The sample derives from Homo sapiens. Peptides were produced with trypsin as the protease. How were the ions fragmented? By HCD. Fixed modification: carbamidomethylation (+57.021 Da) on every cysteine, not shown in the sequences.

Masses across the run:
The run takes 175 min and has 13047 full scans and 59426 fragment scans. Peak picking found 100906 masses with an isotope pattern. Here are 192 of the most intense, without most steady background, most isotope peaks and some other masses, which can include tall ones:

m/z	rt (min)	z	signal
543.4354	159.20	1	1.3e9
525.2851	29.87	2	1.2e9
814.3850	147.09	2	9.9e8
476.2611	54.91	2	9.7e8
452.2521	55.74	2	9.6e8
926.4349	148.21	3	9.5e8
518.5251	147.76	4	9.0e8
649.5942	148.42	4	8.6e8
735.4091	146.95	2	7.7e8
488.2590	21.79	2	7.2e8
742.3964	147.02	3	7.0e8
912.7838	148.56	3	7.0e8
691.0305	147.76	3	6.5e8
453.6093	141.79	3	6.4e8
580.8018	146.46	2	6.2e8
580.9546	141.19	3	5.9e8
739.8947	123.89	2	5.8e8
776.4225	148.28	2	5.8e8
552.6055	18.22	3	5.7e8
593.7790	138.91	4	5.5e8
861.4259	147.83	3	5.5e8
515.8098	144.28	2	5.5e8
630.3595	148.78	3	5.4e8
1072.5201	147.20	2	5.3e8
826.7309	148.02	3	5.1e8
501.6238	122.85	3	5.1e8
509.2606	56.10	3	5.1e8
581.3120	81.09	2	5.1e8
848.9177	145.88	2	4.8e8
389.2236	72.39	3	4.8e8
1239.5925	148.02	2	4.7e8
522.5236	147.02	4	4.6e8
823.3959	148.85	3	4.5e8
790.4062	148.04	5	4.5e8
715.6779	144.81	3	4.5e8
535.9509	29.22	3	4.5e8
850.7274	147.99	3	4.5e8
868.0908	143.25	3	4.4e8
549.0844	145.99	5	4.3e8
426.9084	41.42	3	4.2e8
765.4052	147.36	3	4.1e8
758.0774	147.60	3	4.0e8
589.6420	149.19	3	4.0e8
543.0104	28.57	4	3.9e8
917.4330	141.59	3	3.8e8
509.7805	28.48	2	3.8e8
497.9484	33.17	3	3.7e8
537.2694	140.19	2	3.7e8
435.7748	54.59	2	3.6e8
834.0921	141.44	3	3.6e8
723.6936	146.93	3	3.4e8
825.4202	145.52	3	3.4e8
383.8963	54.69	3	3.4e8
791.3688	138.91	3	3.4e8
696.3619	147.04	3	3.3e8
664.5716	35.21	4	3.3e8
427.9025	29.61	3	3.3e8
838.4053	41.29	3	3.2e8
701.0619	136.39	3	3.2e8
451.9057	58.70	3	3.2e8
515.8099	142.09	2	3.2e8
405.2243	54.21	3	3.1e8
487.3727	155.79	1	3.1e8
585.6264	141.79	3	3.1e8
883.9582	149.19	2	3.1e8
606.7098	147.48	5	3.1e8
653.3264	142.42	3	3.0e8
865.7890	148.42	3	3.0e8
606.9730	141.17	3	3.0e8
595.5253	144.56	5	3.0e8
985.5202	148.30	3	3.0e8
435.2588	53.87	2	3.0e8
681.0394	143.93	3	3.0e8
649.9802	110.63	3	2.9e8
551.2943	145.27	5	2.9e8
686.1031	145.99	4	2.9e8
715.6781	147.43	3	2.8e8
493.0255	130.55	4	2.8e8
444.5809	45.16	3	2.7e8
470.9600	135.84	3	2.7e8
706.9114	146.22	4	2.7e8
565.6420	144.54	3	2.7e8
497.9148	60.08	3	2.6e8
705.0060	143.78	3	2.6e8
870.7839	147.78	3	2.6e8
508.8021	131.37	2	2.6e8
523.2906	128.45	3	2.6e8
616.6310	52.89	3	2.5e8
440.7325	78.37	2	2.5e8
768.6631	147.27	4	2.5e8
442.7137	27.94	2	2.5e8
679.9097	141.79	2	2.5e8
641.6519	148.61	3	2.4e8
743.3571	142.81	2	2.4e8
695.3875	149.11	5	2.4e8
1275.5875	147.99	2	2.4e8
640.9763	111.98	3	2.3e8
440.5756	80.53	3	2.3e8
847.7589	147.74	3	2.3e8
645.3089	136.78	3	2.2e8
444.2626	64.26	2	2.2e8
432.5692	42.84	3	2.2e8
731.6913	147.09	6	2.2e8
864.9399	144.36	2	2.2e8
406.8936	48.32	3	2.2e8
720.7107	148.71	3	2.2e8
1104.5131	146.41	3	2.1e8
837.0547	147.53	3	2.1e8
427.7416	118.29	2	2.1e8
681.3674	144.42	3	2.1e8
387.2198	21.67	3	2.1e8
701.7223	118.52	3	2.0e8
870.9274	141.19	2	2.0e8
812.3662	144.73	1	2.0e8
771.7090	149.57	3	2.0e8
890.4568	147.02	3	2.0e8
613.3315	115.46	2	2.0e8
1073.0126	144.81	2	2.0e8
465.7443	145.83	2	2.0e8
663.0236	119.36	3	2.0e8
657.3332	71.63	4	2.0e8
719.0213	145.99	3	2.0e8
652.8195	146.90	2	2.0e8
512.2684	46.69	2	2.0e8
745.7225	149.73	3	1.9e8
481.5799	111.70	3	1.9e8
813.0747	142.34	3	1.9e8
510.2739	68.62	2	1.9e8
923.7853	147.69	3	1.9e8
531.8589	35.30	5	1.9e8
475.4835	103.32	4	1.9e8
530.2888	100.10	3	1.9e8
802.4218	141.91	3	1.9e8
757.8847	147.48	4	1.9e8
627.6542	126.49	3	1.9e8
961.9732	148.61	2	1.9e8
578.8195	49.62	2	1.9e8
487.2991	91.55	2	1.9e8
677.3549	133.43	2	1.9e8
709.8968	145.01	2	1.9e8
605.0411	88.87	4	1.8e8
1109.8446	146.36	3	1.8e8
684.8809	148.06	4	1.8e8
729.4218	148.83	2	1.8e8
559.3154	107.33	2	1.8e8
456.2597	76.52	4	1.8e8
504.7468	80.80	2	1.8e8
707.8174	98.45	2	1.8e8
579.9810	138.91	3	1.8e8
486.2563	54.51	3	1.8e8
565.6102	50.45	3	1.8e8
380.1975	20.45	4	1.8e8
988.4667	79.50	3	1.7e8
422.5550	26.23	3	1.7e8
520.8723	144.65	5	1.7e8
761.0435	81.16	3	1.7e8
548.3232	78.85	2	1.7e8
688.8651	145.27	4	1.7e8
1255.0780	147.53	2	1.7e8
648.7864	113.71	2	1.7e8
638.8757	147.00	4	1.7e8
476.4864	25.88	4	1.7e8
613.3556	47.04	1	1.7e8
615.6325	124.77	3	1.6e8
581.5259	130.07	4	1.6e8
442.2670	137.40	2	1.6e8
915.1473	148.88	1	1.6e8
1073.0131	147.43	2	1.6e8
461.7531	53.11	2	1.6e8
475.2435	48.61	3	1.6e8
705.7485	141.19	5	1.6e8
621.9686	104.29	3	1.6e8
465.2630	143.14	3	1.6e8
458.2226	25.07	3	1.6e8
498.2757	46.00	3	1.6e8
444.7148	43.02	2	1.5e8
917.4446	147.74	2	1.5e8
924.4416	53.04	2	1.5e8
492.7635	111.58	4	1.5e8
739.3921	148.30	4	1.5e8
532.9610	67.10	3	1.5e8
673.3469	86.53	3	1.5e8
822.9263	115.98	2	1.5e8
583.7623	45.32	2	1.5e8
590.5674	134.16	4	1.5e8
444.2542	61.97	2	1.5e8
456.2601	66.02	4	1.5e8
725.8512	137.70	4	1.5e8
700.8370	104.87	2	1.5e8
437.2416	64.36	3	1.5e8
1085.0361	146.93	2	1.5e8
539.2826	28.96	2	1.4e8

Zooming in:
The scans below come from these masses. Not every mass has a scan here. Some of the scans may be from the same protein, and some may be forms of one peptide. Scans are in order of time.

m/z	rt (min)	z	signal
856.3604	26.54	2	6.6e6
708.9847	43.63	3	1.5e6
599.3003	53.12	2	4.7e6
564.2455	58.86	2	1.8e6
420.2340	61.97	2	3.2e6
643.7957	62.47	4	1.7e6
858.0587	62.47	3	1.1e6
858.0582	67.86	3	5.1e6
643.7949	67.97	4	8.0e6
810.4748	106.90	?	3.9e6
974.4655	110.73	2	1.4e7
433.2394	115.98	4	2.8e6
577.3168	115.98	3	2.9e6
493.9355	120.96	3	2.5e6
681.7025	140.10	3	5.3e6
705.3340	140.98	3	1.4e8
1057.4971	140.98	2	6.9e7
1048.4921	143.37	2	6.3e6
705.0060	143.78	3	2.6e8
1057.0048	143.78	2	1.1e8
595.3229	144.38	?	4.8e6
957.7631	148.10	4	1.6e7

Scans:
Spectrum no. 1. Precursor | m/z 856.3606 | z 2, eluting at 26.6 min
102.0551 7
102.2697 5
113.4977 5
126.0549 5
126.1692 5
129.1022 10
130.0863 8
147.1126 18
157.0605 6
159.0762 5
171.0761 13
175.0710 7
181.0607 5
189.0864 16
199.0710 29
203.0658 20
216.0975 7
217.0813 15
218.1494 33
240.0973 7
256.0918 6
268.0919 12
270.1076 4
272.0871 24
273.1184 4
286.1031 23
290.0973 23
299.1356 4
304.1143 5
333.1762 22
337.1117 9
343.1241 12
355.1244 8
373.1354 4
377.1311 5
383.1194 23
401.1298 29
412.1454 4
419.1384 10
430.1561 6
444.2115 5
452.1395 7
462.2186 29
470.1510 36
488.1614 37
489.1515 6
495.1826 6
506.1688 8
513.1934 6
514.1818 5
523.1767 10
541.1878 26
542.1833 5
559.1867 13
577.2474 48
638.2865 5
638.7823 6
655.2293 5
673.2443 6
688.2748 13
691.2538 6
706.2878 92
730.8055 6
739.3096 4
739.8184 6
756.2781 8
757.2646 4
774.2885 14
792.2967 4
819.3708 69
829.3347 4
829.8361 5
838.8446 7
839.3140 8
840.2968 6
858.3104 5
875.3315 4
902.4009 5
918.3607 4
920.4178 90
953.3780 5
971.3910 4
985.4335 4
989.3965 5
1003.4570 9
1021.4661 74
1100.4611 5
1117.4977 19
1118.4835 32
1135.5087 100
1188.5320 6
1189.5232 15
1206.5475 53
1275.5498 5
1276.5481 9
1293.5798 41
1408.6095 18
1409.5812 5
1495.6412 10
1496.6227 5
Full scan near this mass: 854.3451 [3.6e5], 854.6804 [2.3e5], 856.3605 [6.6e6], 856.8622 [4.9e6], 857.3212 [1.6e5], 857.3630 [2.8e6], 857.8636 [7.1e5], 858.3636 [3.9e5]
Peptide: ESSDSANTTIEDEDAK, confident, 99%
From: Calcium/calmodulin-dependent protein kinase type II subunit beta (CAMK2B, Q13554)
Fragment matches: 1135.5087 y_10; 706.2878 y_6; 920.4178 y_8; 1021.4661 y_9; 819.3708 y_7; 1206.5475 y_11; 577.2474 y_5; 1293.5798 y_12; 488.1614 b_5-H2O; 218.1494 y_2; 1118.4835 y_10-NH3; 462.2186 y_4; 401.1298 b_4-H2O; 199.0710 b_2-H2O; 272.0871 internal SSD-H2O; 290.0973 internal SSD; 286.1031 b_3-H2O; 333.1762 y_3; 203.0658 internal SD; 1117.4977 y_10-H2O; 147.1126 y_1; 1408.6095 y_13; 189.0864 a_2; 217.0813 b_2; 1189.5232 y_11-NH3; 774.2885 b_8-H2O; 688.2748 y_6-H2O; 419.1384 b_4; 129.1022 y_1-H2O; 1495.6412 y_14; 1276.5481 y_12-NH3; 1003.4570 y_9-H2O; 506.1688 b_5; 130.0863 y_1-NH3; 175.0710 internal SS; 216.0975 internal NT; 102.0551 a_1; 1188.5320 y_11-H2O; 638.7823 y_12-NH3 2+; 691.2538 b_7; 673.2443 b_7-H2O; 157.0605 internal SS-H2O; 159.0762 internal SA; 377.1311 internal SSDS; 444.2115 y_4-H2O; 989.3965 b_10-NH3; 304.1143 b_3; 902.4009 y_8-H2O; 638.2865 y_12-H2O 2+; 273.1184 internal SAN; 739.3096 y_14-H2O 2+; 792.2967 b_8; 875.3315 b_9-H2O

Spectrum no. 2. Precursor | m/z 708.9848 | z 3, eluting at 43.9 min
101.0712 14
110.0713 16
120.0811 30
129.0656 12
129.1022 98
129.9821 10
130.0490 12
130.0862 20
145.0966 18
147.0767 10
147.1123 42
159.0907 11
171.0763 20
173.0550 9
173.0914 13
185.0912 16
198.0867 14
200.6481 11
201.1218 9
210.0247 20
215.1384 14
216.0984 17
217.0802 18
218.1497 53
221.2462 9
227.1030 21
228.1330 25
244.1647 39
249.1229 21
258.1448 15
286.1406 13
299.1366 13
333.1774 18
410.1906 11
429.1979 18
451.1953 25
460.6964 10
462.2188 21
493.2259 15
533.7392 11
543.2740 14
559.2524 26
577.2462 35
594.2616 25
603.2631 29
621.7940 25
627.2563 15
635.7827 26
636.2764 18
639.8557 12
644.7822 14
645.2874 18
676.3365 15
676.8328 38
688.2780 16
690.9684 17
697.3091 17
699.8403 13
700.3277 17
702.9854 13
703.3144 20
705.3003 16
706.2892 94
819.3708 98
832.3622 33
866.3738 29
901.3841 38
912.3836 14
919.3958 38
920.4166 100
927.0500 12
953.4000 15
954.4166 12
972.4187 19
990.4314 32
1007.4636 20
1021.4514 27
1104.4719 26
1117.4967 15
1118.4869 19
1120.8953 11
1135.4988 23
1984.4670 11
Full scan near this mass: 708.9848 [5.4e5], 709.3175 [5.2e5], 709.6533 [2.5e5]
Relative to scan 1, the neutral mass is about 413.23 Da heavier. Shared peaks include scan 1's y_3, y_4, y_5, y_6, y_7, y_8, y_9 and y_10. Shifted by that mass: scan 1's b_4 to 832.3622 (b_8 here), b_5 to 919.3958 (b_9 here), b_7 to 1104.4719 (b_11 here).
Peptide: DGIKESSDSANTTIEDEDAK, confident, 99%
From: Calcium/calmodulin-dependent protein kinase type II subunit beta (CAMK2B, Q13554)
Fragment matches: 920.4166 y_8; 819.3708 y_7; 129.1022 y_1-H2O; 706.2892 y_6; 218.1497 y_2; 147.1123 y_1; 901.3841 b_9-H2O; 919.3958 b_9; 577.2462 y_5; 832.3622 b_8; 990.4314 b_10; 603.2631 b_12 2+; 1021.4514 y_9; 1104.4719 b_11; 559.2524 y_10-H2O 2+; 451.1953 b_9-H2O 2+; 594.2616 b_12-H2O 2+; 1135.4988 y_10; 462.2188 y_4; 703.3144 precursor-NH3 3+; 130.0862 y_1-NH3; 1118.4869 y_10-NH3; 972.4187 b_10-H2O; 333.1774 y_3; 645.2874 b_13-NH3 2+; 217.0802 internal ES; 216.0984 internal NT; 700.3277 b_7-NH3; 688.2780 y_6-H2O; 258.1448 a_3; 1117.4967 y_10-H2O; 215.1384 internal TI; 644.7822 b_13-H2O 2+; 543.2740 b_5; 198.0867 internal NT-H2O; 286.1406 b_3; 702.9854 precursor-H2O 3+; 954.4166 b_18 2+; 410.1906 y_7 2+; 173.0550 b_2; 201.1218 y_2-NH3

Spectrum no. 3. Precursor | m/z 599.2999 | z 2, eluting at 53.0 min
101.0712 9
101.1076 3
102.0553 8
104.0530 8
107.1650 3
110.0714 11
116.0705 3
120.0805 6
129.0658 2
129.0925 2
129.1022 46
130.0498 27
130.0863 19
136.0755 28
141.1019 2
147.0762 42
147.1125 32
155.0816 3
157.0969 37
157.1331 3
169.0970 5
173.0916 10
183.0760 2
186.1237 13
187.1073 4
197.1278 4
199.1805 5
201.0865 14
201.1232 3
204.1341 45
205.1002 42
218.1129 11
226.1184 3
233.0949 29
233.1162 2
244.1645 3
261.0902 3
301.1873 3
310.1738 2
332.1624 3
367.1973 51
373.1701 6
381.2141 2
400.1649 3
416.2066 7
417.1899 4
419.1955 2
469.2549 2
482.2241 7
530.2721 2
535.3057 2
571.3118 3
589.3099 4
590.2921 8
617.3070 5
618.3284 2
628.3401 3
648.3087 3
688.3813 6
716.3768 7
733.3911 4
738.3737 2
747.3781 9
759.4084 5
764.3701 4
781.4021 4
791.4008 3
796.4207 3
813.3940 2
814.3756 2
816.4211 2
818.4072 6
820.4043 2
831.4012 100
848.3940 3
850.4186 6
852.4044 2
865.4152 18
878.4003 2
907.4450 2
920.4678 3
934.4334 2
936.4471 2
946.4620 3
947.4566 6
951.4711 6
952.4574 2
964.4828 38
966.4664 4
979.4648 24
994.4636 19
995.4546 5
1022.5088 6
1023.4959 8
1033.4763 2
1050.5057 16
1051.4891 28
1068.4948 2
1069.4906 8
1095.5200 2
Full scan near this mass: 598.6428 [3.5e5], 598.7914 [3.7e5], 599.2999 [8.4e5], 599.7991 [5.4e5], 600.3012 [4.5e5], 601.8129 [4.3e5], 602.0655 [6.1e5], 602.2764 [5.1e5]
Peptide: MERLSVDYGK, confident, 99%
From: Tubulin alpha-1B chain (TUBA1B, P68363) (or a close relative)
Fragment matches: 831.4012 b_7; 367.1973 y_3; 129.1022 y_1-H2O; 204.1341 y_2; 147.1125 y_1; 233.0949 a_2; 1051.4891 b_9; 136.0755 immonium Y; 994.4636 b_8; 130.0863 y_1-NH3; 186.1237 y_2-H2O; 102.0553 immonium E; 1023.4959 a_9; 104.0530 immonium M; 590.2921 precursor-H2O 2+; 716.3768 b_6; 416.2066 b_7 2+; 482.2241 y_4; 688.3813 a_6; 617.3070 b_5; 417.1899 b_3; 966.4664 a_8; 781.4021 y_7; 187.1073 y_2-NH3; 589.3099 a_5; 201.1232 internal LS; 101.1076 immonium K; 400.1649 b_3-NH3; 261.0902 b_2; 530.2721 b_4; 469.2549 y_8 2+; 814.3756 b_7-NH3; 813.3940 b_7-H2O; 1033.4763 b_9-H2O

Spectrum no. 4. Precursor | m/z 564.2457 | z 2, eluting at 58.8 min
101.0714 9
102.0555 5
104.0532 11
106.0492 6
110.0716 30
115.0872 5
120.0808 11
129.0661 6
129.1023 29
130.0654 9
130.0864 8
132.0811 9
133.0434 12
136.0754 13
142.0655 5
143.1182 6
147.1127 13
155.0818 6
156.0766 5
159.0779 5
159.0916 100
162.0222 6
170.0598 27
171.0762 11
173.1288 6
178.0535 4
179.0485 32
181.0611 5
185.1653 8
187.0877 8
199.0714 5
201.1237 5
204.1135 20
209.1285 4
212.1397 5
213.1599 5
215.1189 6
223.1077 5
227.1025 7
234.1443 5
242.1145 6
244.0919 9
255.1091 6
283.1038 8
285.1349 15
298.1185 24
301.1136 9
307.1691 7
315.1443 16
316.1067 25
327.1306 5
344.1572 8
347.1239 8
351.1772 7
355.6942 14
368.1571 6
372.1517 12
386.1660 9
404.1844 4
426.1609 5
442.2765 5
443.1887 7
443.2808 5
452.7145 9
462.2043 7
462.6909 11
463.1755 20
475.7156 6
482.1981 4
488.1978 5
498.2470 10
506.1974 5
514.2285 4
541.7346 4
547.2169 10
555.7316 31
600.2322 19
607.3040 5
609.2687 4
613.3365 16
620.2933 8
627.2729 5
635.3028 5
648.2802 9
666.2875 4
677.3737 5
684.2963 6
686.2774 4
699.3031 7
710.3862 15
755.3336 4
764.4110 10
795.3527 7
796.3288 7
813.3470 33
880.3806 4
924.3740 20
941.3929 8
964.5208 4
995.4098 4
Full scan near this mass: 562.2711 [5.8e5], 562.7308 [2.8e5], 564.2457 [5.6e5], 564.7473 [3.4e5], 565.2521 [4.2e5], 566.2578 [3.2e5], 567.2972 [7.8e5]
Peptide: WQNVHFHC, confident, 99%
From: Calcium/calmodulin-dependent protein kinase type II subunit beta (CAMK2B, Q13554)
Fragment matches: 159.0916 immonium W; 813.3470 y_6; 179.0485 y_1; 555.7316 precursor-NH3 2+; 110.0716 immonium H; 316.1067 y_2; 298.1185 b_2-NH3; 924.3740 y_7-NH3; 463.1755 y_3; 600.2322 y_4; 315.1443 b_2; 133.0434 immonium C(cam); 120.0808 immonium F; 462.6909 y_7-NH3 2+; 498.2470 internal NVHF; 101.0714 immonium Q; 795.3527 b_6-NH3; 351.1772 internal NVH; 699.3031 y_5

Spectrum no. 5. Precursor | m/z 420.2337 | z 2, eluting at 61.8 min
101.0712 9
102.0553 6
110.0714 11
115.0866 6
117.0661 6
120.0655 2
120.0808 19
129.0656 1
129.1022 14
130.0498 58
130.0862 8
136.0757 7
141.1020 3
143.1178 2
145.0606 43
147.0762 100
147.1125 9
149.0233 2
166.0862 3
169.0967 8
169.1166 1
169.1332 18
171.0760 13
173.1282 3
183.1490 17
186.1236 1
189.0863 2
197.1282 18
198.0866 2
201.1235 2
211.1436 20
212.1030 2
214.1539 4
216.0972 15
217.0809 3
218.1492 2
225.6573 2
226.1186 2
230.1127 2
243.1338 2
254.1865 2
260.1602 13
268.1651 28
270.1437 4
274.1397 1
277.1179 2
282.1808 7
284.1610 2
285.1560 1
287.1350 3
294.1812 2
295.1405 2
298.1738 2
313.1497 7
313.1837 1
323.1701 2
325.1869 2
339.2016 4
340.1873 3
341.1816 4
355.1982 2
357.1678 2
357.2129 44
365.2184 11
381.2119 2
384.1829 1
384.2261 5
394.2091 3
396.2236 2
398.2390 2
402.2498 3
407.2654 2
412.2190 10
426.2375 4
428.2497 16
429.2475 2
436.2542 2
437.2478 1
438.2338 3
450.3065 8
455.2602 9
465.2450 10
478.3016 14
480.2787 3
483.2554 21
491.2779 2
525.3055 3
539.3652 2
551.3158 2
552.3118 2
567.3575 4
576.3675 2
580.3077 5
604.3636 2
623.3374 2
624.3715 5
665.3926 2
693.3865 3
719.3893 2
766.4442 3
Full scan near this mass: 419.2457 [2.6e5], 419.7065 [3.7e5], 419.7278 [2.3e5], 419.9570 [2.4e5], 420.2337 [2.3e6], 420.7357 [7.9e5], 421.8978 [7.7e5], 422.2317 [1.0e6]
Peptide: SGAPVAPLQ, confident, 99%
From: Calcium/calmodulin-dependent protein kinase type II subunit beta (CAMK2B, Q13554)
Fragment matches: 147.0762 y_1; 130.0498 y_1-NH3; 357.2129 y_3; 145.0606 b_2; 268.1651 internal APV; 483.2554 b_6; 211.1436 internal PL; 169.1332 internal PV-CO; 197.1282 internal PV; 183.1490 internal PL-CO; 428.2497 y_4; 216.0972 b_3; 478.3016 internal PVAPL; 260.1602 y_2; 365.2184 internal PVAP; 412.2190 b_5; 465.2450 b_6-H2O; 101.0712 immonium Q; 455.2602 a_6; 169.0967 internal AP; 313.1497 b_4; 282.1808 internal APL; 117.0661 a_2; 580.3077 b_7; 384.2261 a_5; 624.3715 y_6; 339.2016 y_3-H2O; 141.1020 internal AP-CO; 394.2091 b_5-H2O; 340.1873 y_3-NH3; 693.3865 b_8; 665.3926 a_8; 552.3118 a_7; 325.1869 internal GAPV; 198.0866 b_3-H2O; 226.1186 internal GAP; 295.1405 b_4-H2O; 243.1338 y_2-NH3; 129.0656 y_1-H2O; 285.1560 a_4

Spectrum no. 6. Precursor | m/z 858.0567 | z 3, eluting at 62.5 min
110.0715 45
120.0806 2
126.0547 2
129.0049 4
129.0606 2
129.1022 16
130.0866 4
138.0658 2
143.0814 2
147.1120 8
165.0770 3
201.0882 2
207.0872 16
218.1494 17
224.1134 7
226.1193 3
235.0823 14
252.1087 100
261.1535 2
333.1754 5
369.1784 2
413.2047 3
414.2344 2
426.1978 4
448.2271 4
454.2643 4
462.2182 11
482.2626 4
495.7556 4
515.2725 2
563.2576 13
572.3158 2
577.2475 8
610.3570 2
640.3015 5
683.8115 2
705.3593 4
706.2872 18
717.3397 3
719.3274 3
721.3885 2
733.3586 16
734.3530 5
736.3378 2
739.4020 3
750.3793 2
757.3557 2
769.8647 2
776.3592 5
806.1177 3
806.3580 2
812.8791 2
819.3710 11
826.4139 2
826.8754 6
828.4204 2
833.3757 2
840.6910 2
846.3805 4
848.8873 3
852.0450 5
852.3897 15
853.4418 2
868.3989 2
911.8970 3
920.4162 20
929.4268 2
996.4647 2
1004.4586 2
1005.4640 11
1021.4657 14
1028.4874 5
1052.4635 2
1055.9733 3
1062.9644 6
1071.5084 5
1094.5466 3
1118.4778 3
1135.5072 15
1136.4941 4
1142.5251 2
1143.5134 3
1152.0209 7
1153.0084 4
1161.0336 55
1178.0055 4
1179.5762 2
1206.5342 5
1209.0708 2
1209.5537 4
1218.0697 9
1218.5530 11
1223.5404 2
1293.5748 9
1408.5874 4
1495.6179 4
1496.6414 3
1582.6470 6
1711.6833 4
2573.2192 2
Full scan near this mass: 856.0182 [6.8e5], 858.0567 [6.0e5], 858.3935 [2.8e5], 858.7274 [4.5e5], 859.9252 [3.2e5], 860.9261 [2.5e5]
Against scan 2, the neutral mass is about 447.22 Da heavier. Shared peaks include scan 2's y_3, y_4, y_5, y_6, y_7, y_8, y_9 and y_10. Moved by the same mass, divided by the ion's charge: that scan's b_3 to 733.3586 (b_7 here), b_12 2+ to 826.8754 (b_16 2+ here), b_18 2+ to 1178.0055 (b_22 2+ here).
Peptide: HNPVDGIKESSDSANTTIEDEDAK, confident, 99%
From: Calcium/calmodulin-dependent protein kinase type II subunit beta (CAMK2B, Q13554)
Fragment matches: 252.1087 b_2; 1161.0336 y_22 2+; 110.0715 immonium H; 920.4162 y_8; 706.2872 y_6; 218.1494 y_2; 733.3586 b_7; 129.1022 y_1-H2O; 1135.5072 y_10; 852.3897 precursor-NH3 3+; 1021.4657 y_9; 235.0823 b_2-NH3; 563.2576 b_5; 1005.4640 y_19 2+; 819.3710 y_7; 462.2182 y_4; 1293.5748 y_12; 1218.0697 y_23 2+; 577.2475 y_5; 147.1120 y_1; 224.1134 a_2; 1152.0209 y_22-H2O 2+; 1582.6470 y_15; 826.8754 b_16 2+; 1062.9644 y_20 2+; 852.0450 precursor-H2O 3+; 640.3015 b_12 2+; 1206.5342 y_11; 776.3592 b_15 2+; 333.1754 y_3; 1209.5537 y_23-NH3 2+; 1711.6833 y_16; 426.1978 internal NPVD; 495.7556 b_9 2+; 482.2626 internal PVDGI; 1495.6179 y_14; 448.2271 b_4; 1408.5874 y_13; 130.0866 y_1-NH3; 1178.0055 b_22 2+; 719.3274 b_14 2+; 1055.9733 b_20 2+; 911.8970 y_17-NH3 2+; 1118.4778 y_10-NH3; 369.1784 internal PVDG; 868.3989 b_17-H2O 2+; 683.8115 b_13 2+; 996.4647 y_19-H2O 2+; 414.2344 internal DGIK; 610.3570 internal PVDGIK

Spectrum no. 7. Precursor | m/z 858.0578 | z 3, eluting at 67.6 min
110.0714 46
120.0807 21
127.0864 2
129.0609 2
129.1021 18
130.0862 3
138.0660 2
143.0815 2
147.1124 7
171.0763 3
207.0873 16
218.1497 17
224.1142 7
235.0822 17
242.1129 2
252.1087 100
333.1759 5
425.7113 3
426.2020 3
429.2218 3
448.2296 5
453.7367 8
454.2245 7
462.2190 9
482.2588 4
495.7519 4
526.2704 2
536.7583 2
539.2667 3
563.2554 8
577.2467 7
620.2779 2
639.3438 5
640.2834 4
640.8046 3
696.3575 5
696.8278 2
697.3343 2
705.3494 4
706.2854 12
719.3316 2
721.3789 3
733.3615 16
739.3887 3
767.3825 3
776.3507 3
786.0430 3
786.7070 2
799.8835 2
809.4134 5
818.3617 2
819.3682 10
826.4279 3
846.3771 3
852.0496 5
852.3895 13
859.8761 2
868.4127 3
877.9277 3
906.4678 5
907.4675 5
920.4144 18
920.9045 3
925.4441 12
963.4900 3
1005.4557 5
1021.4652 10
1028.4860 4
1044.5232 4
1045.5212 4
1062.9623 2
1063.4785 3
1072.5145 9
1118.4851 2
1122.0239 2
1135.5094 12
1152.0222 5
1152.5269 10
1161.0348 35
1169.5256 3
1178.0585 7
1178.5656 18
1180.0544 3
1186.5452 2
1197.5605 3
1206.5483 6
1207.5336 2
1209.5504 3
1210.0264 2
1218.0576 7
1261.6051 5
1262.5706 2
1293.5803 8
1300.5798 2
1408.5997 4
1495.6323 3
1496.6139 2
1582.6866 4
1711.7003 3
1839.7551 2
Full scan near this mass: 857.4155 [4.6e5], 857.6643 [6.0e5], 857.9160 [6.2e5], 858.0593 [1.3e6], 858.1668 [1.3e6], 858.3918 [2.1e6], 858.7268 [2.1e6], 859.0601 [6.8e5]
The same precursor as scan 6, but 5 min later. Recurring here: that scan's y_12, y_13, y_14, y_16, y_19 2+, y_20 2+, y_22 2+ and y_23 2+.
Peptide: HNPVDGIKESSDSANTTIEDEDAK, confident, 99%
From: Calcium/calmodulin-dependent protein kinase type II subunit beta (CAMK2B, Q13554)
Fragment matches: 252.1087 b_2; 110.0714 immonium H; 1161.0348 y_22 2+; 920.4144 y_8; 129.1021 y_1-H2O; 235.0822 b_2-NH3; 218.1497 y_2; 733.3615 b_7; 852.3895 precursor-NH3 3+; 706.2854 y_6; 1135.5094 y_10; 1152.5269 y_22-NH3 2+; 1021.4652 y_9; 819.3682 y_7; 462.2190 y_4; 563.2554 b_5; 1293.5803 y_12; 224.1142 a_2; 577.2467 y_5; 1218.0576 y_23 2+; 147.1124 y_1; 1206.5483 y_11; 1005.4557 y_19 2+; 333.1759 y_3; 852.0496 precursor-H2O 3+; 448.2296 b_4; 1152.0222 y_22-H2O 2+; 1582.6866 y_15; 1408.5997 y_13; 495.7519 b_9 2+; 482.2588 internal PVDGI; 1209.5504 y_23-NH3 2+; 1711.7003 y_16; 1495.6323 y_14; 130.0862 y_1-NH3; 539.2667 b_10 2+; 776.3507 b_15 2+; 719.3316 b_14 2+; 1262.5706 b_12-NH3; 620.2779 b_6; 1062.9623 y_20 2+; 1118.4851 y_10-NH3; 818.3617 b_16-NH3 2+

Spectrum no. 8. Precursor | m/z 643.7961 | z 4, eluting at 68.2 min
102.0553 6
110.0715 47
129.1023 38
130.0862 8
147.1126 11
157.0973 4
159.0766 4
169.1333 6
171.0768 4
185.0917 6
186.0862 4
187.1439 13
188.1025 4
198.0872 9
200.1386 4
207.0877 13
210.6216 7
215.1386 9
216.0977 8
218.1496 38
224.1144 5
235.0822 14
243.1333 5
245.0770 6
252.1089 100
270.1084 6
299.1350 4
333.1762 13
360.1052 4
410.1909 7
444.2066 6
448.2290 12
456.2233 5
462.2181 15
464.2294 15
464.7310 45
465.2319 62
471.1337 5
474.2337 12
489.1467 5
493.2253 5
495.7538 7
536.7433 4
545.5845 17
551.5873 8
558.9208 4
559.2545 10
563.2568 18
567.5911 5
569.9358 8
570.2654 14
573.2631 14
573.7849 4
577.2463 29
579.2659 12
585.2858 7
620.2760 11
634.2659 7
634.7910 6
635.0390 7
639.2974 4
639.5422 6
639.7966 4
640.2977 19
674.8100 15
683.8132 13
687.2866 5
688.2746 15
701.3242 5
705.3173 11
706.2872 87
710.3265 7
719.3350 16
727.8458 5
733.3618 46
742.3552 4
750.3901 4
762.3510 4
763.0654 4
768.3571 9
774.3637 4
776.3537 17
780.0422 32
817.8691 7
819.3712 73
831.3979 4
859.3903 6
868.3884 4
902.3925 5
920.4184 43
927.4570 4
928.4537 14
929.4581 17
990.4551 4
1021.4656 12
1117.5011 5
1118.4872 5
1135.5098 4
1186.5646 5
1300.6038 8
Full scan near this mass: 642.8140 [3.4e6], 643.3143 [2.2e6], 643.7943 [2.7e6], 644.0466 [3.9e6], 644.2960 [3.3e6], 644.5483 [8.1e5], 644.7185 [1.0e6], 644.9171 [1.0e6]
Same neutral mass as scan 7, at another charge. The peaks in common include that scan's y_3, y_4, y_5, y_6, y_7, y_8, y_9 and y_10.
Peptide: HNPVDGIKESSDSANTTIEDEDAK, confident, 99%
From: Calcium/calmodulin-dependent protein kinase type II subunit beta (CAMK2B, Q13554)
Fragment matches: 252.1089 b_2; 706.2872 y_6; 819.3712 y_7; 110.0715 immonium H; 733.3618 b_7; 920.4184 y_8; 218.1496 y_2; 129.1023 y_1-H2O; 577.2463 y_5; 640.2977 b_12 2+; 563.2568 b_5; 776.3537 b_15 2+; 719.3350 b_14 2+; 674.8100 b_13-H2O 2+; 462.2181 y_4; 688.2746 y_6-H2O; 235.0822 b_2-NH3; 187.1439 internal TI-CO; 683.8132 b_13 2+; 333.1762 y_3; 1021.4656 y_9; 448.2290 b_4; 147.1126 y_1; 620.2760 b_6; 559.2545 y_10-H2O 2+; 198.0872 internal NT-H2O; 215.1386 internal TI; 216.0977 internal NT; 130.0862 y_1-NH3; 551.5873 b_16 3+; 710.3265 b_14-H2O 2+; 495.7538 b_9 2+; 817.8691 b_16-H2O 2+; 410.1909 y_7 2+; 245.0770 internal ED; 639.5422 precursor-NH3 4+; 102.0553 immonium E; 444.2066 y_4-H2O; 1118.4872 y_10-NH3; 1117.5011 y_10-H2O; 489.1467 internal EDED; 243.1333 internal IE; 224.1144 a_2; 639.7966 precursor-NH3 4+ 13C; 1135.5098 y_10; 186.0862 internal AN; 360.1052 internal DED; 868.3884 b_17-H2O 2+; 188.1025 internal NT-CO; 573.7849 b_11-H2O 2+; 639.2974 precursor-H2O 4+; 200.1386 y_2-H2O; 159.0766 internal SA; 774.3637 y_22 3+

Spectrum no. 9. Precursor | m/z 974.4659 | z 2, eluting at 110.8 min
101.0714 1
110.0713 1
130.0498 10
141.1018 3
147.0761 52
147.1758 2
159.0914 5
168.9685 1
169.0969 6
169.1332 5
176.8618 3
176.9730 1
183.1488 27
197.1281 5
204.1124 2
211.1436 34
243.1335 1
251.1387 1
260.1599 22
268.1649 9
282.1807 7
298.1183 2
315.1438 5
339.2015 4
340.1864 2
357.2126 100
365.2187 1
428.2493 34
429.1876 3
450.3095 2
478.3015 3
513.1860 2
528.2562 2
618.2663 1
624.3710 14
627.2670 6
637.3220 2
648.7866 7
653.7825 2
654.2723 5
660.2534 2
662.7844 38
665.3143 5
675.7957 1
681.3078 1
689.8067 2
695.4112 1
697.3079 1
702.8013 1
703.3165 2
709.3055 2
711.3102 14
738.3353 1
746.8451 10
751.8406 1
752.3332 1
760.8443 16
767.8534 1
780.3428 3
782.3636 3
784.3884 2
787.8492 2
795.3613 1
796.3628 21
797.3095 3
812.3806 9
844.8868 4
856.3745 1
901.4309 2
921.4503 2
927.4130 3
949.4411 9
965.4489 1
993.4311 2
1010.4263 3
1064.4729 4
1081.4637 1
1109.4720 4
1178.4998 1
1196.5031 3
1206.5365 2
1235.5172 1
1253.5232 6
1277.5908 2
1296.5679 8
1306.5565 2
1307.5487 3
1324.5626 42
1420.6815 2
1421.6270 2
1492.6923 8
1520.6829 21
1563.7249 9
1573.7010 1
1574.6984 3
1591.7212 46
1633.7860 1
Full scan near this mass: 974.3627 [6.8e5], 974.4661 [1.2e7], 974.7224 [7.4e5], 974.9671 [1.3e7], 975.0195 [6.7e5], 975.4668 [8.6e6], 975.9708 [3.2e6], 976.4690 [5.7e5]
Compared with scan 4, this peptide measures about 820.44 Da heavier. Shared peaks include that scan's b_2. Moved by the same mass: scan 4's y_4 to 1420.6815 (y_13 here), y_6 to 1633.7860 (y_15 here).
Peptide: WQNVHFHCSGAPVAPLQ, confident, 99%
From: Calcium/calmodulin-dependent protein kinase type II subunit beta (CAMK2B, Q13554)
Fragment matches: 357.2126 y_3; 147.0761 y_1; 1591.7212 b_14; 1324.5626 b_11; 662.7844 b_11 2+; 428.2493 y_4; 211.1436 internal PL; 183.1488 internal PL-CO; 260.1599 y_2; 1520.6829 b_13; 796.3628 b_14 2+; 760.8443 b_13 2+; 711.3102 b_12 2+; 624.3710 y_6; 130.0498 y_1-NH3; 949.4411 b_7; 812.3806 b_6; 1563.7249 a_14; 268.1649 internal APV; 1296.5679 a_11; 1492.6923 a_13; 282.1807 internal APL; 169.0969 internal AP; 1253.5232 b_10; 627.2670 b_10 2+; 665.3143 b_5; 169.1332 internal PV-CO; 159.0914 immonium W; 654.2723 b_11-NH3 2+; 197.1281 internal PV; 315.1438 b_2; 339.2015 y_3-H2O; 1109.4720 b_8; 844.8868 b_15 2+; 478.3015 internal PVAPL; 429.1876 b_3; 1574.6984 b_14-NH3; 141.1018 internal AP-CO; 1196.5031 b_9; 298.1183 b_2-NH3; 340.1864 y_3-NH3; 528.2562 b_4; 901.4309 b_16 2+; 1420.6815 y_13; 921.4503 a_7; 787.8492 b_14-NH3 2+; 784.3884 a_6; 637.3220 a_5; 653.7825 b_11-H2O 2+; 1306.5565 b_11-H2O; 752.3332 b_13-NH3 2+; 110.0713 immonium H; 1178.4998 b_9-H2O; 1633.7860 y_15; 101.0714 immonium Q; 618.2663 b_10-H2O 2+; 795.3613 b_6-NH3; 751.8406 b_13-H2O 2+; 702.8013 b_12-NH3 2+; 695.4112 y_7; 243.1335 y_2-NH3; 1573.7010 b_14-H2O; 1235.5172 b_10-H2O; 365.2187 internal PVAP

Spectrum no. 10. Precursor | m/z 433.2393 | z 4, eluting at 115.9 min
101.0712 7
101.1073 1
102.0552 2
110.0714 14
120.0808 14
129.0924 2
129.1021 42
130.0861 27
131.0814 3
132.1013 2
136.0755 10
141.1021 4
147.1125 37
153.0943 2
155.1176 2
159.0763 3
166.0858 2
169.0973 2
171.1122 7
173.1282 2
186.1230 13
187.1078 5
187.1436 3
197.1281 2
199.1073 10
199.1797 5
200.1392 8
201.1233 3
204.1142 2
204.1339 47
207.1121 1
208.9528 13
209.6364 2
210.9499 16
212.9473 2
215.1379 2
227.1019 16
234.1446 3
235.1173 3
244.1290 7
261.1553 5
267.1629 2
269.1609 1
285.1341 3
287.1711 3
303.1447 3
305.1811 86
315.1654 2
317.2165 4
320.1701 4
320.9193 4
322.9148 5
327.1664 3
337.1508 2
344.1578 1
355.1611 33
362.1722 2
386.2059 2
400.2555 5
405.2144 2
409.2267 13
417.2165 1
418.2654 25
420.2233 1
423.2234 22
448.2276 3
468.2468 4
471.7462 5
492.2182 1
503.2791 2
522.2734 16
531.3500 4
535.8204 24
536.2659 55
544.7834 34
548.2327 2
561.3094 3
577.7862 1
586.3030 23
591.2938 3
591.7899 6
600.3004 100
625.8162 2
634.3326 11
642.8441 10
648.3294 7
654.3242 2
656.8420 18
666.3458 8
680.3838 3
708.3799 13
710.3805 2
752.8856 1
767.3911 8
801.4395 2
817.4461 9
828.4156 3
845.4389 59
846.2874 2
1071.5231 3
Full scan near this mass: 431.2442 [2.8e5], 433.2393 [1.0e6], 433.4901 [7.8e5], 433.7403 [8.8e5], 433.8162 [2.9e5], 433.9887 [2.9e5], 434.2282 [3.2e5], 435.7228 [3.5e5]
Peptide: YRQLFHPEQLITGK, leaning, 80%; YRQIFHPEQLITGK, doubtful, 15%
These differ only by I and L, which have the same mass.
From: Tubulin alpha-1B chain (TUBA1B, P68363) (or a close relative)
Fragment matches, assuming the first: 600.3004 b_9 2+; 305.1811 y_3; 845.4389 b_6; 536.2659 b_8 2+; 204.1339 y_2; 129.1021 y_1-H2O; 147.1125 y_1; 355.1611 internal PEQ; 130.0861 y_1-NH3; 418.2654 y_4; 423.2234 b_6 2+; 656.8420 b_10 2+; 227.1019 internal PE; 110.0714 immonium H; 120.0808 immonium F; 708.3799 b_5; 186.1230 y_2-H2O; 199.1073 internal PE-CO; 136.0755 immonium Y; 817.4461 a_6; 648.3294 b_10-NH3 2+; 101.0712 immonium Q; 591.7899 b_9-NH3 2+; 400.2555 y_4-H2O; 471.7462 b_7 2+; 187.1078 y_2-NH3; 531.3500 y_5; 320.1701 b_2; 468.2468 internal PEQL; 159.0763 internal TG; 287.1711 y_3-H2O; 680.3838 a_5; 303.1447 b_2-NH3; 448.2276 b_3; 235.1173 internal HP; 131.0814 internal TG-CO; 187.1436 internal IT-CO; 828.4156 b_6-NH3; 561.3094 b_4; 285.1341 internal FH; 591.2938 b_9-H2O 2+; 201.1233 y_4-NH3 2+; 209.6364 y_4 2+; 153.0943 y_3 2+; 102.0552 immonium E; 337.1508 internal PEQ-H2O; 215.1379 internal IT; 197.1281 internal IT-H2O; 492.2182 internal HPEQ; 101.1073 immonium K

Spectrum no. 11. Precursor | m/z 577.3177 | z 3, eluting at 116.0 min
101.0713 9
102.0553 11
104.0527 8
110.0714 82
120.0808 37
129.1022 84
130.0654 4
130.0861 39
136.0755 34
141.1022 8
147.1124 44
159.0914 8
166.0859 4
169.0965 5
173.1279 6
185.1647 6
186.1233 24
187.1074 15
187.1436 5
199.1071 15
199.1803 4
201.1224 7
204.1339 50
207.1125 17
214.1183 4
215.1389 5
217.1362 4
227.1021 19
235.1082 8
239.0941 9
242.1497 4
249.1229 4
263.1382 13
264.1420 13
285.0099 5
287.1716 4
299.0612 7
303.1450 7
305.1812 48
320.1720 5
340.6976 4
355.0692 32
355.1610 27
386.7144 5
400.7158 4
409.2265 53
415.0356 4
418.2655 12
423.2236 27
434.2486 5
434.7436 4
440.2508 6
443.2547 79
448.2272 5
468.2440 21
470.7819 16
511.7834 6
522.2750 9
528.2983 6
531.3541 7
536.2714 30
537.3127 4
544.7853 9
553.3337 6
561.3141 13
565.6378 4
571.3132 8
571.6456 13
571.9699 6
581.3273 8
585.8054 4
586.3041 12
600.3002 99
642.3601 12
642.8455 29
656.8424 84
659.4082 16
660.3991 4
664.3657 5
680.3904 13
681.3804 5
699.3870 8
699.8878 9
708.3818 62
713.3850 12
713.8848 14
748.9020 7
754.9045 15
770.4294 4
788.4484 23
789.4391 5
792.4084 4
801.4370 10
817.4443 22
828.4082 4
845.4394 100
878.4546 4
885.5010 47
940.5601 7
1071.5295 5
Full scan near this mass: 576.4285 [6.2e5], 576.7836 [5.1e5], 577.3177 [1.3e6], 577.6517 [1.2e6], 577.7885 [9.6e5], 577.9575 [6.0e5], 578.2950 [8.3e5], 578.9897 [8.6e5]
Peptide: YRQLFHPEQLITGK, leaning, 80%; YRQIFHPEQLITGK, doubtful, 15%
These differ only by I and L, which have the same mass.
From: Tubulin alpha-1B chain (TUBA1B, P68363) (or a close relative)
Fragment matches, assuming the first: 845.4394 b_6; 600.3002 b_9 2+; 129.1022 y_1-H2O; 656.8424 b_10 2+; 110.0714 immonium H; 443.2547 y_8 2+; 708.3818 b_5; 204.1339 y_2; 305.1812 y_3; 885.5010 y_8; 147.1124 y_1; 130.0861 y_1-NH3; 120.0808 immonium F; 136.0755 immonium Y; 536.2714 b_8 2+; 355.1610 internal PEQ; 423.2236 b_6 2+; 186.1233 y_2-H2O; 788.4484 y_7; 817.4443 a_6; 468.2440 internal PEQL; 227.1021 internal PE; 659.4082 y_6; 199.1071 internal PE-CO; 187.1074 y_2-NH3; 754.9045 b_12-H2O 2+; 713.8848 b_11 2+ 13C; 680.3904 a_5; 561.3141 b_4; 571.6456 precursor-NH3 3+; 713.3850 b_11 2+; 418.2655 y_4; 102.0553 immonium E; 101.0713 immonium Q; 571.3132 precursor-H2O 3+; 581.3273 internal PEQLI; 201.1224 y_4-NH3 2+; 531.3541 y_5; 303.1450 b_2-NH3; 511.7834 y_9 2+; 215.1389 internal IT; 448.2272 b_3; 320.1720 b_2; 1071.5295 b_8; 434.2486 y_8-H2O 2+; 187.1436 internal IT-CO; 287.1716 y_3-H2O; 242.1497 internal QL; 434.7436 y_8-NH3 2+; 828.4082 b_6-NH3

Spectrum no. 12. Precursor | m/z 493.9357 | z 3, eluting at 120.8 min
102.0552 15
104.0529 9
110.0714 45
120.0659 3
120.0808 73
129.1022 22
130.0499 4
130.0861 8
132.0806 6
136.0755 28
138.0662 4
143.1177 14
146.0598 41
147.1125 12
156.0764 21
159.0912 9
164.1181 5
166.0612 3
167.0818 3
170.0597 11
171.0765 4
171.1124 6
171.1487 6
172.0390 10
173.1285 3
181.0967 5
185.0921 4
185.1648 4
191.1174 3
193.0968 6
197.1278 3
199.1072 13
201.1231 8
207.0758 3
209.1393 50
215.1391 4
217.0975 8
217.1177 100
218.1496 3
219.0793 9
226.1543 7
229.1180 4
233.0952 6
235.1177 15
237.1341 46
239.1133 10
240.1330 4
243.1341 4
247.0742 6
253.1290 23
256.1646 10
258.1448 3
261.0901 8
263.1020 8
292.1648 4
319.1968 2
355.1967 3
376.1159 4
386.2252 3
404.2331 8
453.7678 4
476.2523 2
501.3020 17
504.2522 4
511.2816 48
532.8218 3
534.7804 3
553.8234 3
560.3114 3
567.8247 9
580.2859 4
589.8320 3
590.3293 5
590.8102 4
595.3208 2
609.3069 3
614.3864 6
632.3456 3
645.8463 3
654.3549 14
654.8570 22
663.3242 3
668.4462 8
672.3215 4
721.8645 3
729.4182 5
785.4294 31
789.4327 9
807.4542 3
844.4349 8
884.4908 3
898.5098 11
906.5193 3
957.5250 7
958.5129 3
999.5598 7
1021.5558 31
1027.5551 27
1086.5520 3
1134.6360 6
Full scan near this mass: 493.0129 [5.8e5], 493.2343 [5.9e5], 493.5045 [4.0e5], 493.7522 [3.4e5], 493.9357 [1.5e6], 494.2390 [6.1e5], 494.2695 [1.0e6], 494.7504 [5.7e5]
Peptide: HVPRAVFVDLEPT, confident, 99%
From: Tubulin alpha-1B chain (TUBA1B, P68363) (or a close relative)
Fragment matches: 217.1177 y_2; 120.0808 immonium F; 209.1393 a_2; 511.2816 b_9 2+; 237.1341 b_2; 110.0714 immonium H; 1021.5558 b_9; 102.0552 y_1-H2O; 143.1177 internal AV-CO; 199.1072 y_2-H2O; 567.8247 b_10 2+; 201.1231 internal DL-CO; 404.2331 b_7 2+; 171.1124 internal AV; 1134.6360 b_10; 229.1180 internal DL; 215.1391 internal LE-CO; 453.7678 b_8 2+; 243.1341 internal LE; 632.3456 b_11 2+; 807.4542 b_7; 197.1278 internal VP; 120.0659 y_1; 906.5193 b_8

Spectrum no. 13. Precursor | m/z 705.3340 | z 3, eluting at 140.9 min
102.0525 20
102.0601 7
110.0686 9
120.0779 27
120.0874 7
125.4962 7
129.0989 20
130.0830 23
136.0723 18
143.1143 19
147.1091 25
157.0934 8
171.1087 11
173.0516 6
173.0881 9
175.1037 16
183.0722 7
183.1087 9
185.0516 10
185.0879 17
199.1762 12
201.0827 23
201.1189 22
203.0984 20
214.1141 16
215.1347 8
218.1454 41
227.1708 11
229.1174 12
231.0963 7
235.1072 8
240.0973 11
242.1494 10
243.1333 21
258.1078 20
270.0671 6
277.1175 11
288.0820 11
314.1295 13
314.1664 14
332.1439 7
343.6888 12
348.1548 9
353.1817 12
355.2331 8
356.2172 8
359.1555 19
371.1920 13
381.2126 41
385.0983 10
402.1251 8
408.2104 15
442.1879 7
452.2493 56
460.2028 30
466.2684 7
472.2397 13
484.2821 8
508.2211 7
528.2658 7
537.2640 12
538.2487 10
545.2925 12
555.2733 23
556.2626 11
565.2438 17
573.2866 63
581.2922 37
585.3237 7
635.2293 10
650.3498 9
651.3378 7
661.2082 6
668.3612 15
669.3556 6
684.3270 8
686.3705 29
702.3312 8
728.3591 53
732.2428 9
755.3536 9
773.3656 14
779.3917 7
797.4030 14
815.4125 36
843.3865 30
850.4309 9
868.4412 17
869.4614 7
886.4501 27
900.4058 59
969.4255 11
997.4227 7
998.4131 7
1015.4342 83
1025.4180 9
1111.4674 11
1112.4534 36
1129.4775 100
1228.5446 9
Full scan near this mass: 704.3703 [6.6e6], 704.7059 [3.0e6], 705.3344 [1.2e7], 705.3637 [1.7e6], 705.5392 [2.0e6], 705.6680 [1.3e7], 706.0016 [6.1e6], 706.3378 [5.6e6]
Peptide: TTEQLIEAVNN(+0.98)GDFEAYAK, confident, 99%
From: Calcium/calmodulin-dependent protein kinase type II subunit beta (CAMK2B, Q13554)
Fragment matches: 1129.4775 y_10; 1015.4342 y_9; 573.2866 b_5; 900.4058 y_8; 452.2493 y_4; 728.3591 y_6; 381.2126 y_3; 581.2922 y_5; 815.4125 b_7; 1112.4534 y_10-NH3; 460.2028 b_4; 843.3865 y_7; 686.3705 b_6; 886.4501 b_8; 555.2733 b_5-H2O; 243.1333 internal IE; 258.1078 internal EQ; 359.1555 internal TEQ; 565.2438 y_10 2+; 868.4412 b_8-H2O; 668.3612 b_6-H2O; 797.4030 b_7-H2O; 472.2397 internal TEQL; 371.1920 internal EQL; 545.2925 a_5; 353.1817 internal EQL-H2O; 277.1175 internal FE; 556.2626 b_5-NH3; 240.0973 internal EQ-H2O; 288.0820 internal N(+0.98)GD; 1111.4674 y_10-H2O; 242.1494 internal QL; 348.1548 internal FEA; 1228.5446 y_11; 235.1072 internal AY; 355.2331 internal QLI; 402.1251 internal NN(+0.98)GD; 356.2172 internal LIE; 998.4131 y_9-NH3; 997.4227 y_9-H2O; 508.2211 y_9 2+; 231.0963 internal TE; 442.1879 b_4-H2O; 332.1439 b_3

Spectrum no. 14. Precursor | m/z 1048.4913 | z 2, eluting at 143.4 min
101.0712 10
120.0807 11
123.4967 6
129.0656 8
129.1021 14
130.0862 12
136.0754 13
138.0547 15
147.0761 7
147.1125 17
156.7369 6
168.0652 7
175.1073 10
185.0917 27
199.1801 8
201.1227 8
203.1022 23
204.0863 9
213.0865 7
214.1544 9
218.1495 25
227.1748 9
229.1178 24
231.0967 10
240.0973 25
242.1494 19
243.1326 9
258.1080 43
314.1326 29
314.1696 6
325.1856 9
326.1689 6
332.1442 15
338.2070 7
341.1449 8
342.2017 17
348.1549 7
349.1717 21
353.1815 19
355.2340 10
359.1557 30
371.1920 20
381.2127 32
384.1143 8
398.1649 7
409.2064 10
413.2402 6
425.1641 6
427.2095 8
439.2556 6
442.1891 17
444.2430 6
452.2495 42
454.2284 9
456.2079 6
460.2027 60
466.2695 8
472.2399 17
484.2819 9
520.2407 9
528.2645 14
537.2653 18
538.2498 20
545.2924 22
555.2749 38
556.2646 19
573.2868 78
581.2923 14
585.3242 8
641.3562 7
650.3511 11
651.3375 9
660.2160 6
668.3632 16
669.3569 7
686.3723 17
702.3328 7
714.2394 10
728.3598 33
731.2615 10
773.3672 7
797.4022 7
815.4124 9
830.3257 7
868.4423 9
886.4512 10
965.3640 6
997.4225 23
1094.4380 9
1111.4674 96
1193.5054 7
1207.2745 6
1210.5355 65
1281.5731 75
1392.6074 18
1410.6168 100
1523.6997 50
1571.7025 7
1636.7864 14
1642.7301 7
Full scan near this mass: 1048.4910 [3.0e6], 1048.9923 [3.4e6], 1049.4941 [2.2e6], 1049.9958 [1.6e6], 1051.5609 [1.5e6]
Relative to scan 13, the neutral mass is about 18.01 Da lighter. The peaks in common include scan 13's b_5, b_6, b_7, b_8, y_3, y_4, y_5 and y_6. Moved by the same mass: scan 13's y_9 to 997.4225, y_10 to 1111.4674, y_11 to 1210.5355.
Peptide: TTEQLIEAVNN(-17.03)GDFEAYAK, leaning, 65%; TTEQLIEAVN(-17.03)NGDFEAYAK, doubtful, 10%; other, doubtful, 25%
These differ only in where the modification sits.
From: Calcium/calmodulin-dependent protein kinase type II subunit beta (CAMK2B, Q13554), if the peptide is right
Fragment matches, assuming the first: 1410.6168 y_13; 1111.4674 y_10; 573.2868 b_5; 1281.5731 y_12; 1210.5355 y_11; 460.2027 b_4; 1523.6997 y_14; 258.1080 internal EQ; 452.2495 y_4; 555.2749 b_5-H2O; 728.3598 y_6; 381.2127 y_3; 359.1557 internal TEQ; 314.1326 b_3-H2O; 185.0917 b_2-H2O; 240.0973 internal EQ-H2O; 218.1495 y_2; 997.4225 y_9; 203.1022 b_2; 545.2924 a_5; 371.1920 internal EQL; 556.2646 b_5-NH3; 353.1815 internal EQL-H2O; 242.1494 internal QL; 1392.6074 y_13-H2O; 442.1891 b_4-H2O; 686.3723 b_6; 472.2399 internal TEQL; 147.1125 y_1; 668.3632 b_6-H2O; 332.1442 b_3; 1636.7864 y_15; 581.2923 y_5; 129.1021 y_1-H2O; 136.0754 immonium Y; 130.0862 y_1-NH3; 120.0807 immonium F; 231.0967 internal TE; 175.1073 a_2; 101.0712 immonium Q; 886.4512 b_8; 355.2340 internal QLI; 868.4423 b_8-H2O; 1094.4380 y_10-NH3; 243.1326 internal IE; 214.1544 internal QL-CO; 815.4124 b_7; 227.1748 internal LI; 384.1143 internal NN(-17.03)GD; 341.1449 internal TEQ-H2O; 201.1227 y_2-NH3; 199.1801 internal LI-CO; 213.0865 internal TE-H2O; 348.1549 internal FEA; 797.4022 b_7-H2O; 1193.5054 y_11-NH3; 314.1696 internal IEA; 413.2402 internal IEAV

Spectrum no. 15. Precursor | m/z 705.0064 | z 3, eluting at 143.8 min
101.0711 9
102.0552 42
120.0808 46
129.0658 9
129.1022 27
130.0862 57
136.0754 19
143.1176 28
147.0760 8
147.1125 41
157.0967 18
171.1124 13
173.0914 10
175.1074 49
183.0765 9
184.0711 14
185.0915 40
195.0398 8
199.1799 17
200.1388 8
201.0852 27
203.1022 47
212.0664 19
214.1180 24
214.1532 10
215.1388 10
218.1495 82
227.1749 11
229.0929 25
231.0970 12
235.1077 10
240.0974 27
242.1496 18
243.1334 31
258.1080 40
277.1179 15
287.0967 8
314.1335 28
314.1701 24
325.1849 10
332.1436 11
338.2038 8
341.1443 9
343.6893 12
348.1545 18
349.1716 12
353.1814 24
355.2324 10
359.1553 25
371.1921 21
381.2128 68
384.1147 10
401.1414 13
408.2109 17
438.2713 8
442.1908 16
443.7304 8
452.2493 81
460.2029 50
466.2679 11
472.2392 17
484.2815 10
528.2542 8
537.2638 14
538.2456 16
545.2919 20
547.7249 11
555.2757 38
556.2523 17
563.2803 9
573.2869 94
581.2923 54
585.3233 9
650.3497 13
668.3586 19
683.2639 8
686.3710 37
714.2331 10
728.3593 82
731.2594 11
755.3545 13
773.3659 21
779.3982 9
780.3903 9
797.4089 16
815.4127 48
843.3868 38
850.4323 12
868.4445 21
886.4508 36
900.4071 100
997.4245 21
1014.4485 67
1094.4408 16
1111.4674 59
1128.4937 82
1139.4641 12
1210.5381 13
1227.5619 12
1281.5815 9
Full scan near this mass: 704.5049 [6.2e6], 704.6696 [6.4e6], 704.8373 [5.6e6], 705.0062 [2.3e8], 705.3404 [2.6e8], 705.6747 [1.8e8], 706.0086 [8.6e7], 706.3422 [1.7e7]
Compared with scan 13, the neutral mass is about 0.98 Da lighter. Shared peaks include scan 13's b_7, b_8, y_3, y_4, y_5, y_6, y_7 and y_8. Moved by the same mass: that scan's y_9 to 1014.4485, y_10 to 1128.4937, y_11 to 1227.5619.
Peptide: TTEQLIEAVNNGDFEAYAK, confident, 99%
From: Calcium/calmodulin-dependent protein kinase type II subunit beta (CAMK2B, Q13554)
Fragment matches: 900.4071 y_8; 573.2869 b_5; 1128.4937 y_10; 218.1495 y_2; 728.3593 y_6; 452.2493 y_4; 381.2128 y_3; 1014.4485 y_9; 1111.4674 y_10-NH3; 130.0862 y_1-NH3; 581.2923 y_5; 460.2029 b_4; 175.1074 a_2; 815.4127 b_7; 203.1022 b_2; 120.0808 immonium F; 102.0552 immonium E; 147.1125 y_1; 185.0915 b_2-H2O; 258.1080 internal EQ; 843.3868 y_7; 555.2757 b_5-H2O; 686.3710 b_6; 886.4508 b_8; 243.1334 internal IE; 143.1176 internal AV-CO; 314.1335 b_3-H2O; 129.1022 y_1-H2O; 201.0852 internal EA; 240.0974 internal EQ-H2O; 229.0929 internal NN; 359.1553 internal TEQ; 314.1701 internal IEA; 214.1180 internal VN; 353.1814 internal EQL-H2O; 997.4245 y_9-NH3; 371.1921 internal EQL; 868.4445 b_8-H2O; 545.2919 a_5; 668.3586 b_6-H2O; 136.0754 immonium Y; 242.1496 internal QL; 348.1545 internal FEA; 199.1799 internal LI-CO; 472.2392 internal TEQL; 797.4089 b_7-H2O; 442.1908 b_4-H2O; 277.1179 internal FE; 401.1414 internal NNGD; 171.1124 internal AV; 1210.5381 y_11-NH3; 231.0970 internal TE; 1227.5619 y_11; 227.1749 internal LI; 332.1436 b_3; 173.0914 internal EA-CO; 214.1532 internal QL-CO; 235.1077 internal AY; 215.1388 internal IE-CO; 355.2324 internal QLI; 183.0765 internal EA-H2O; 563.2803 y_5-H2O; 341.1443 internal TEQ-H2O; 101.0711 immonium Q; 1281.5815 y_12-NH3; 200.1388 y_2-H2O; 287.0967 internal NGD

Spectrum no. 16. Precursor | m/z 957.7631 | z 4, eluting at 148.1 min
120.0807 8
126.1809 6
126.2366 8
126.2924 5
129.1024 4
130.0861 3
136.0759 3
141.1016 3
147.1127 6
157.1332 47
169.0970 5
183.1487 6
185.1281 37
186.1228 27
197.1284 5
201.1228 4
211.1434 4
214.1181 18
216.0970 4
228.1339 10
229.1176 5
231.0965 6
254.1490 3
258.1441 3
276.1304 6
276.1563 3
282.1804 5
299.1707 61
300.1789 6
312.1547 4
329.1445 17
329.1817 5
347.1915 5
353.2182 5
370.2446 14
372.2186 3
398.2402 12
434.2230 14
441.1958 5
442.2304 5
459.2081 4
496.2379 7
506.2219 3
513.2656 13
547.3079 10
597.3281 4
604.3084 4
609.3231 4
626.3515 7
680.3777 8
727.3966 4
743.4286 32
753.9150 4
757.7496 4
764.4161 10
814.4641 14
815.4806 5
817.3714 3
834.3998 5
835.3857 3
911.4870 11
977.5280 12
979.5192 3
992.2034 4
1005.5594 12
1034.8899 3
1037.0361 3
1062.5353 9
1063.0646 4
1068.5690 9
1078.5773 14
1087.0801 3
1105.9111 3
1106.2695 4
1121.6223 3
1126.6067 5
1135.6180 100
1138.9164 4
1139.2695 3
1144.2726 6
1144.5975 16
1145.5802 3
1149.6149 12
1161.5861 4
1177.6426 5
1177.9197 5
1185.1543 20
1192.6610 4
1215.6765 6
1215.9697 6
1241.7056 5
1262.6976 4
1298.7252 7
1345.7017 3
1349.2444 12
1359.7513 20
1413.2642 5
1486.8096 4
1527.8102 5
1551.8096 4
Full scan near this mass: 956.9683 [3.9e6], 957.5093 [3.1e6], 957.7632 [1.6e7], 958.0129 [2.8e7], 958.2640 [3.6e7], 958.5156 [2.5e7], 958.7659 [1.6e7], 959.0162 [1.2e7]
Peptide: ALNVDLTEFQTNLVPYPRIHFPLATYAPVISAEK, confident, 99%
From: Tubulin alpha-1B chain (TUBA1B, P68363) (or a close relative)
Fragment matches: 1135.6180 y_20 2+; 299.1707 b_3; 157.1332 a_2; 185.1281 b_2; 743.4286 y_7; 186.1228 internal NV-CO; 1359.7513 y_13; 1185.1543 y_21 2+; 214.1181 internal NV; 329.1445 internal NVD; 1144.5975 y_30 3+ 13C; 814.4641 y_8; 1078.5773 y_10; 434.2230 y_4; 370.2446 a_4; 513.2656 b_5; 1349.2444 y_24 2+; 1005.5594 y_18 2+; 1149.6149 y_11; 977.5280 y_9; 398.2402 b_4; 547.3079 y_5; 764.4161 internal PYPRIH; 228.1339 internal LN; 120.0807 immonium F; 680.3777 y_13 2+; 1298.7252 y_23 2+; 496.2379 b_5-NH3; 626.3515 b_6; 1144.2726 y_30 3+; 231.0965 internal TE; 147.1127 y_1; 183.1487 internal PL-CO; 229.1176 internal DL; 329.1817 y_3-H2O; 1241.7056 y_22 2+; 442.2304 internal LNVD; 197.1284 internal VP; 282.1804 internal PLA; 169.0970 internal AP; 347.1915 y_3; 1413.2642 y_25 2+; 1126.6067 y_20-H2O 2+; 609.3231 b_6-NH3; 201.1228 internal IS; 753.9150 y_14 2+; 216.0970 internal TN; 129.1024 y_1-H2O; 1486.8096 y_26 2+; 727.3966 b_7; 211.1434 internal PL; 597.3281 internal PVISAE; 459.2081 internal DLTE; 1262.6976 y_12; 258.1441 y_2-H2O; 506.2219 internal TEFQ; 372.2186 y_7 2+; 276.1563 y_2; 141.1016 internal AP-CO; 136.0759 immonium Y; 130.0861 y_1-NH3

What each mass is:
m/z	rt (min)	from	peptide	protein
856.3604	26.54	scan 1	ESSDSANTTIEDEDAK	CAMK2B
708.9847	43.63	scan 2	DGIKESSDSANTTIEDEDAK	CAMK2B
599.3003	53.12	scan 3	MERLSVDYGK	TUBA1B (or a close relative)
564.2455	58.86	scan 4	WQNVHFHC	CAMK2B
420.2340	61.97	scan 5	SGAPVAPLQ	CAMK2B
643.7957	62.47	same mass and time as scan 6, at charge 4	HNPVDGIKESSDSANTTIEDEDAK	CAMK2B
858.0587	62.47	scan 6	HNPVDGIKESSDSANTTIEDEDAK	CAMK2B
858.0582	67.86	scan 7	HNPVDGIKESSDSANTTIEDEDAK	CAMK2B
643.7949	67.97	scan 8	HNPVDGIKESSDSANTTIEDEDAK	CAMK2B
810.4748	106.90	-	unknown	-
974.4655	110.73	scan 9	WQNVHFHCSGAPVAPLQ	CAMK2B
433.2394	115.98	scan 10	YRQLFHPEQLITGK (I or L uncertain)	TUBA1B (or a close relative)
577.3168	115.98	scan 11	YRQLFHPEQLITGK (I or L uncertain)	TUBA1B (or a close relative)
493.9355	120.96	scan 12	HVPRAVFVDLEPT	TUBA1B (or a close relative)
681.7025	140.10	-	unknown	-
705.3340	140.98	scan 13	TTEQLIEAVNN(+0.98)GDFEAYAK	CAMK2B
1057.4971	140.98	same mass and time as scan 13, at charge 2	TTEQLIEAVNN(+0.98)GDFEAYAK	CAMK2B
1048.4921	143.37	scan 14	TTEQLIEAVNN(-17.03)GDFEAYAK (uncertain)	CAMK2B, if the peptide is right
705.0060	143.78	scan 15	TTEQLIEAVNNGDFEAYAK	CAMK2B
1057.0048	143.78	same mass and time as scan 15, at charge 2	TTEQLIEAVNNGDFEAYAK	CAMK2B
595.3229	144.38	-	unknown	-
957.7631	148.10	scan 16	ALNVDLTEFQTNLVPYPRIHFPLATYAPVISAEK	TUBA1B (or a close relative)

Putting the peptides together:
- Scans 1, 2, 4, 5, 6, 7, 8, 9, 13 and 15: 7 peptides of Calcium/calmodulin-dependent protein kinase type II subunit beta (CAMK2B, Q13554). These scans cover residues 385-408, 541-559 and 650-666 of its 666 residues. Scan 14 may belong here too.
- Scans 3, 10, 11, 12 and 16: 4 peptides of Tubulin alpha-1B chain (TUBA1B, P68363). These scans cover residues 61-73, 83-96, 154-163 and 247-280 of its 451 residues. Each could also come from a close relative.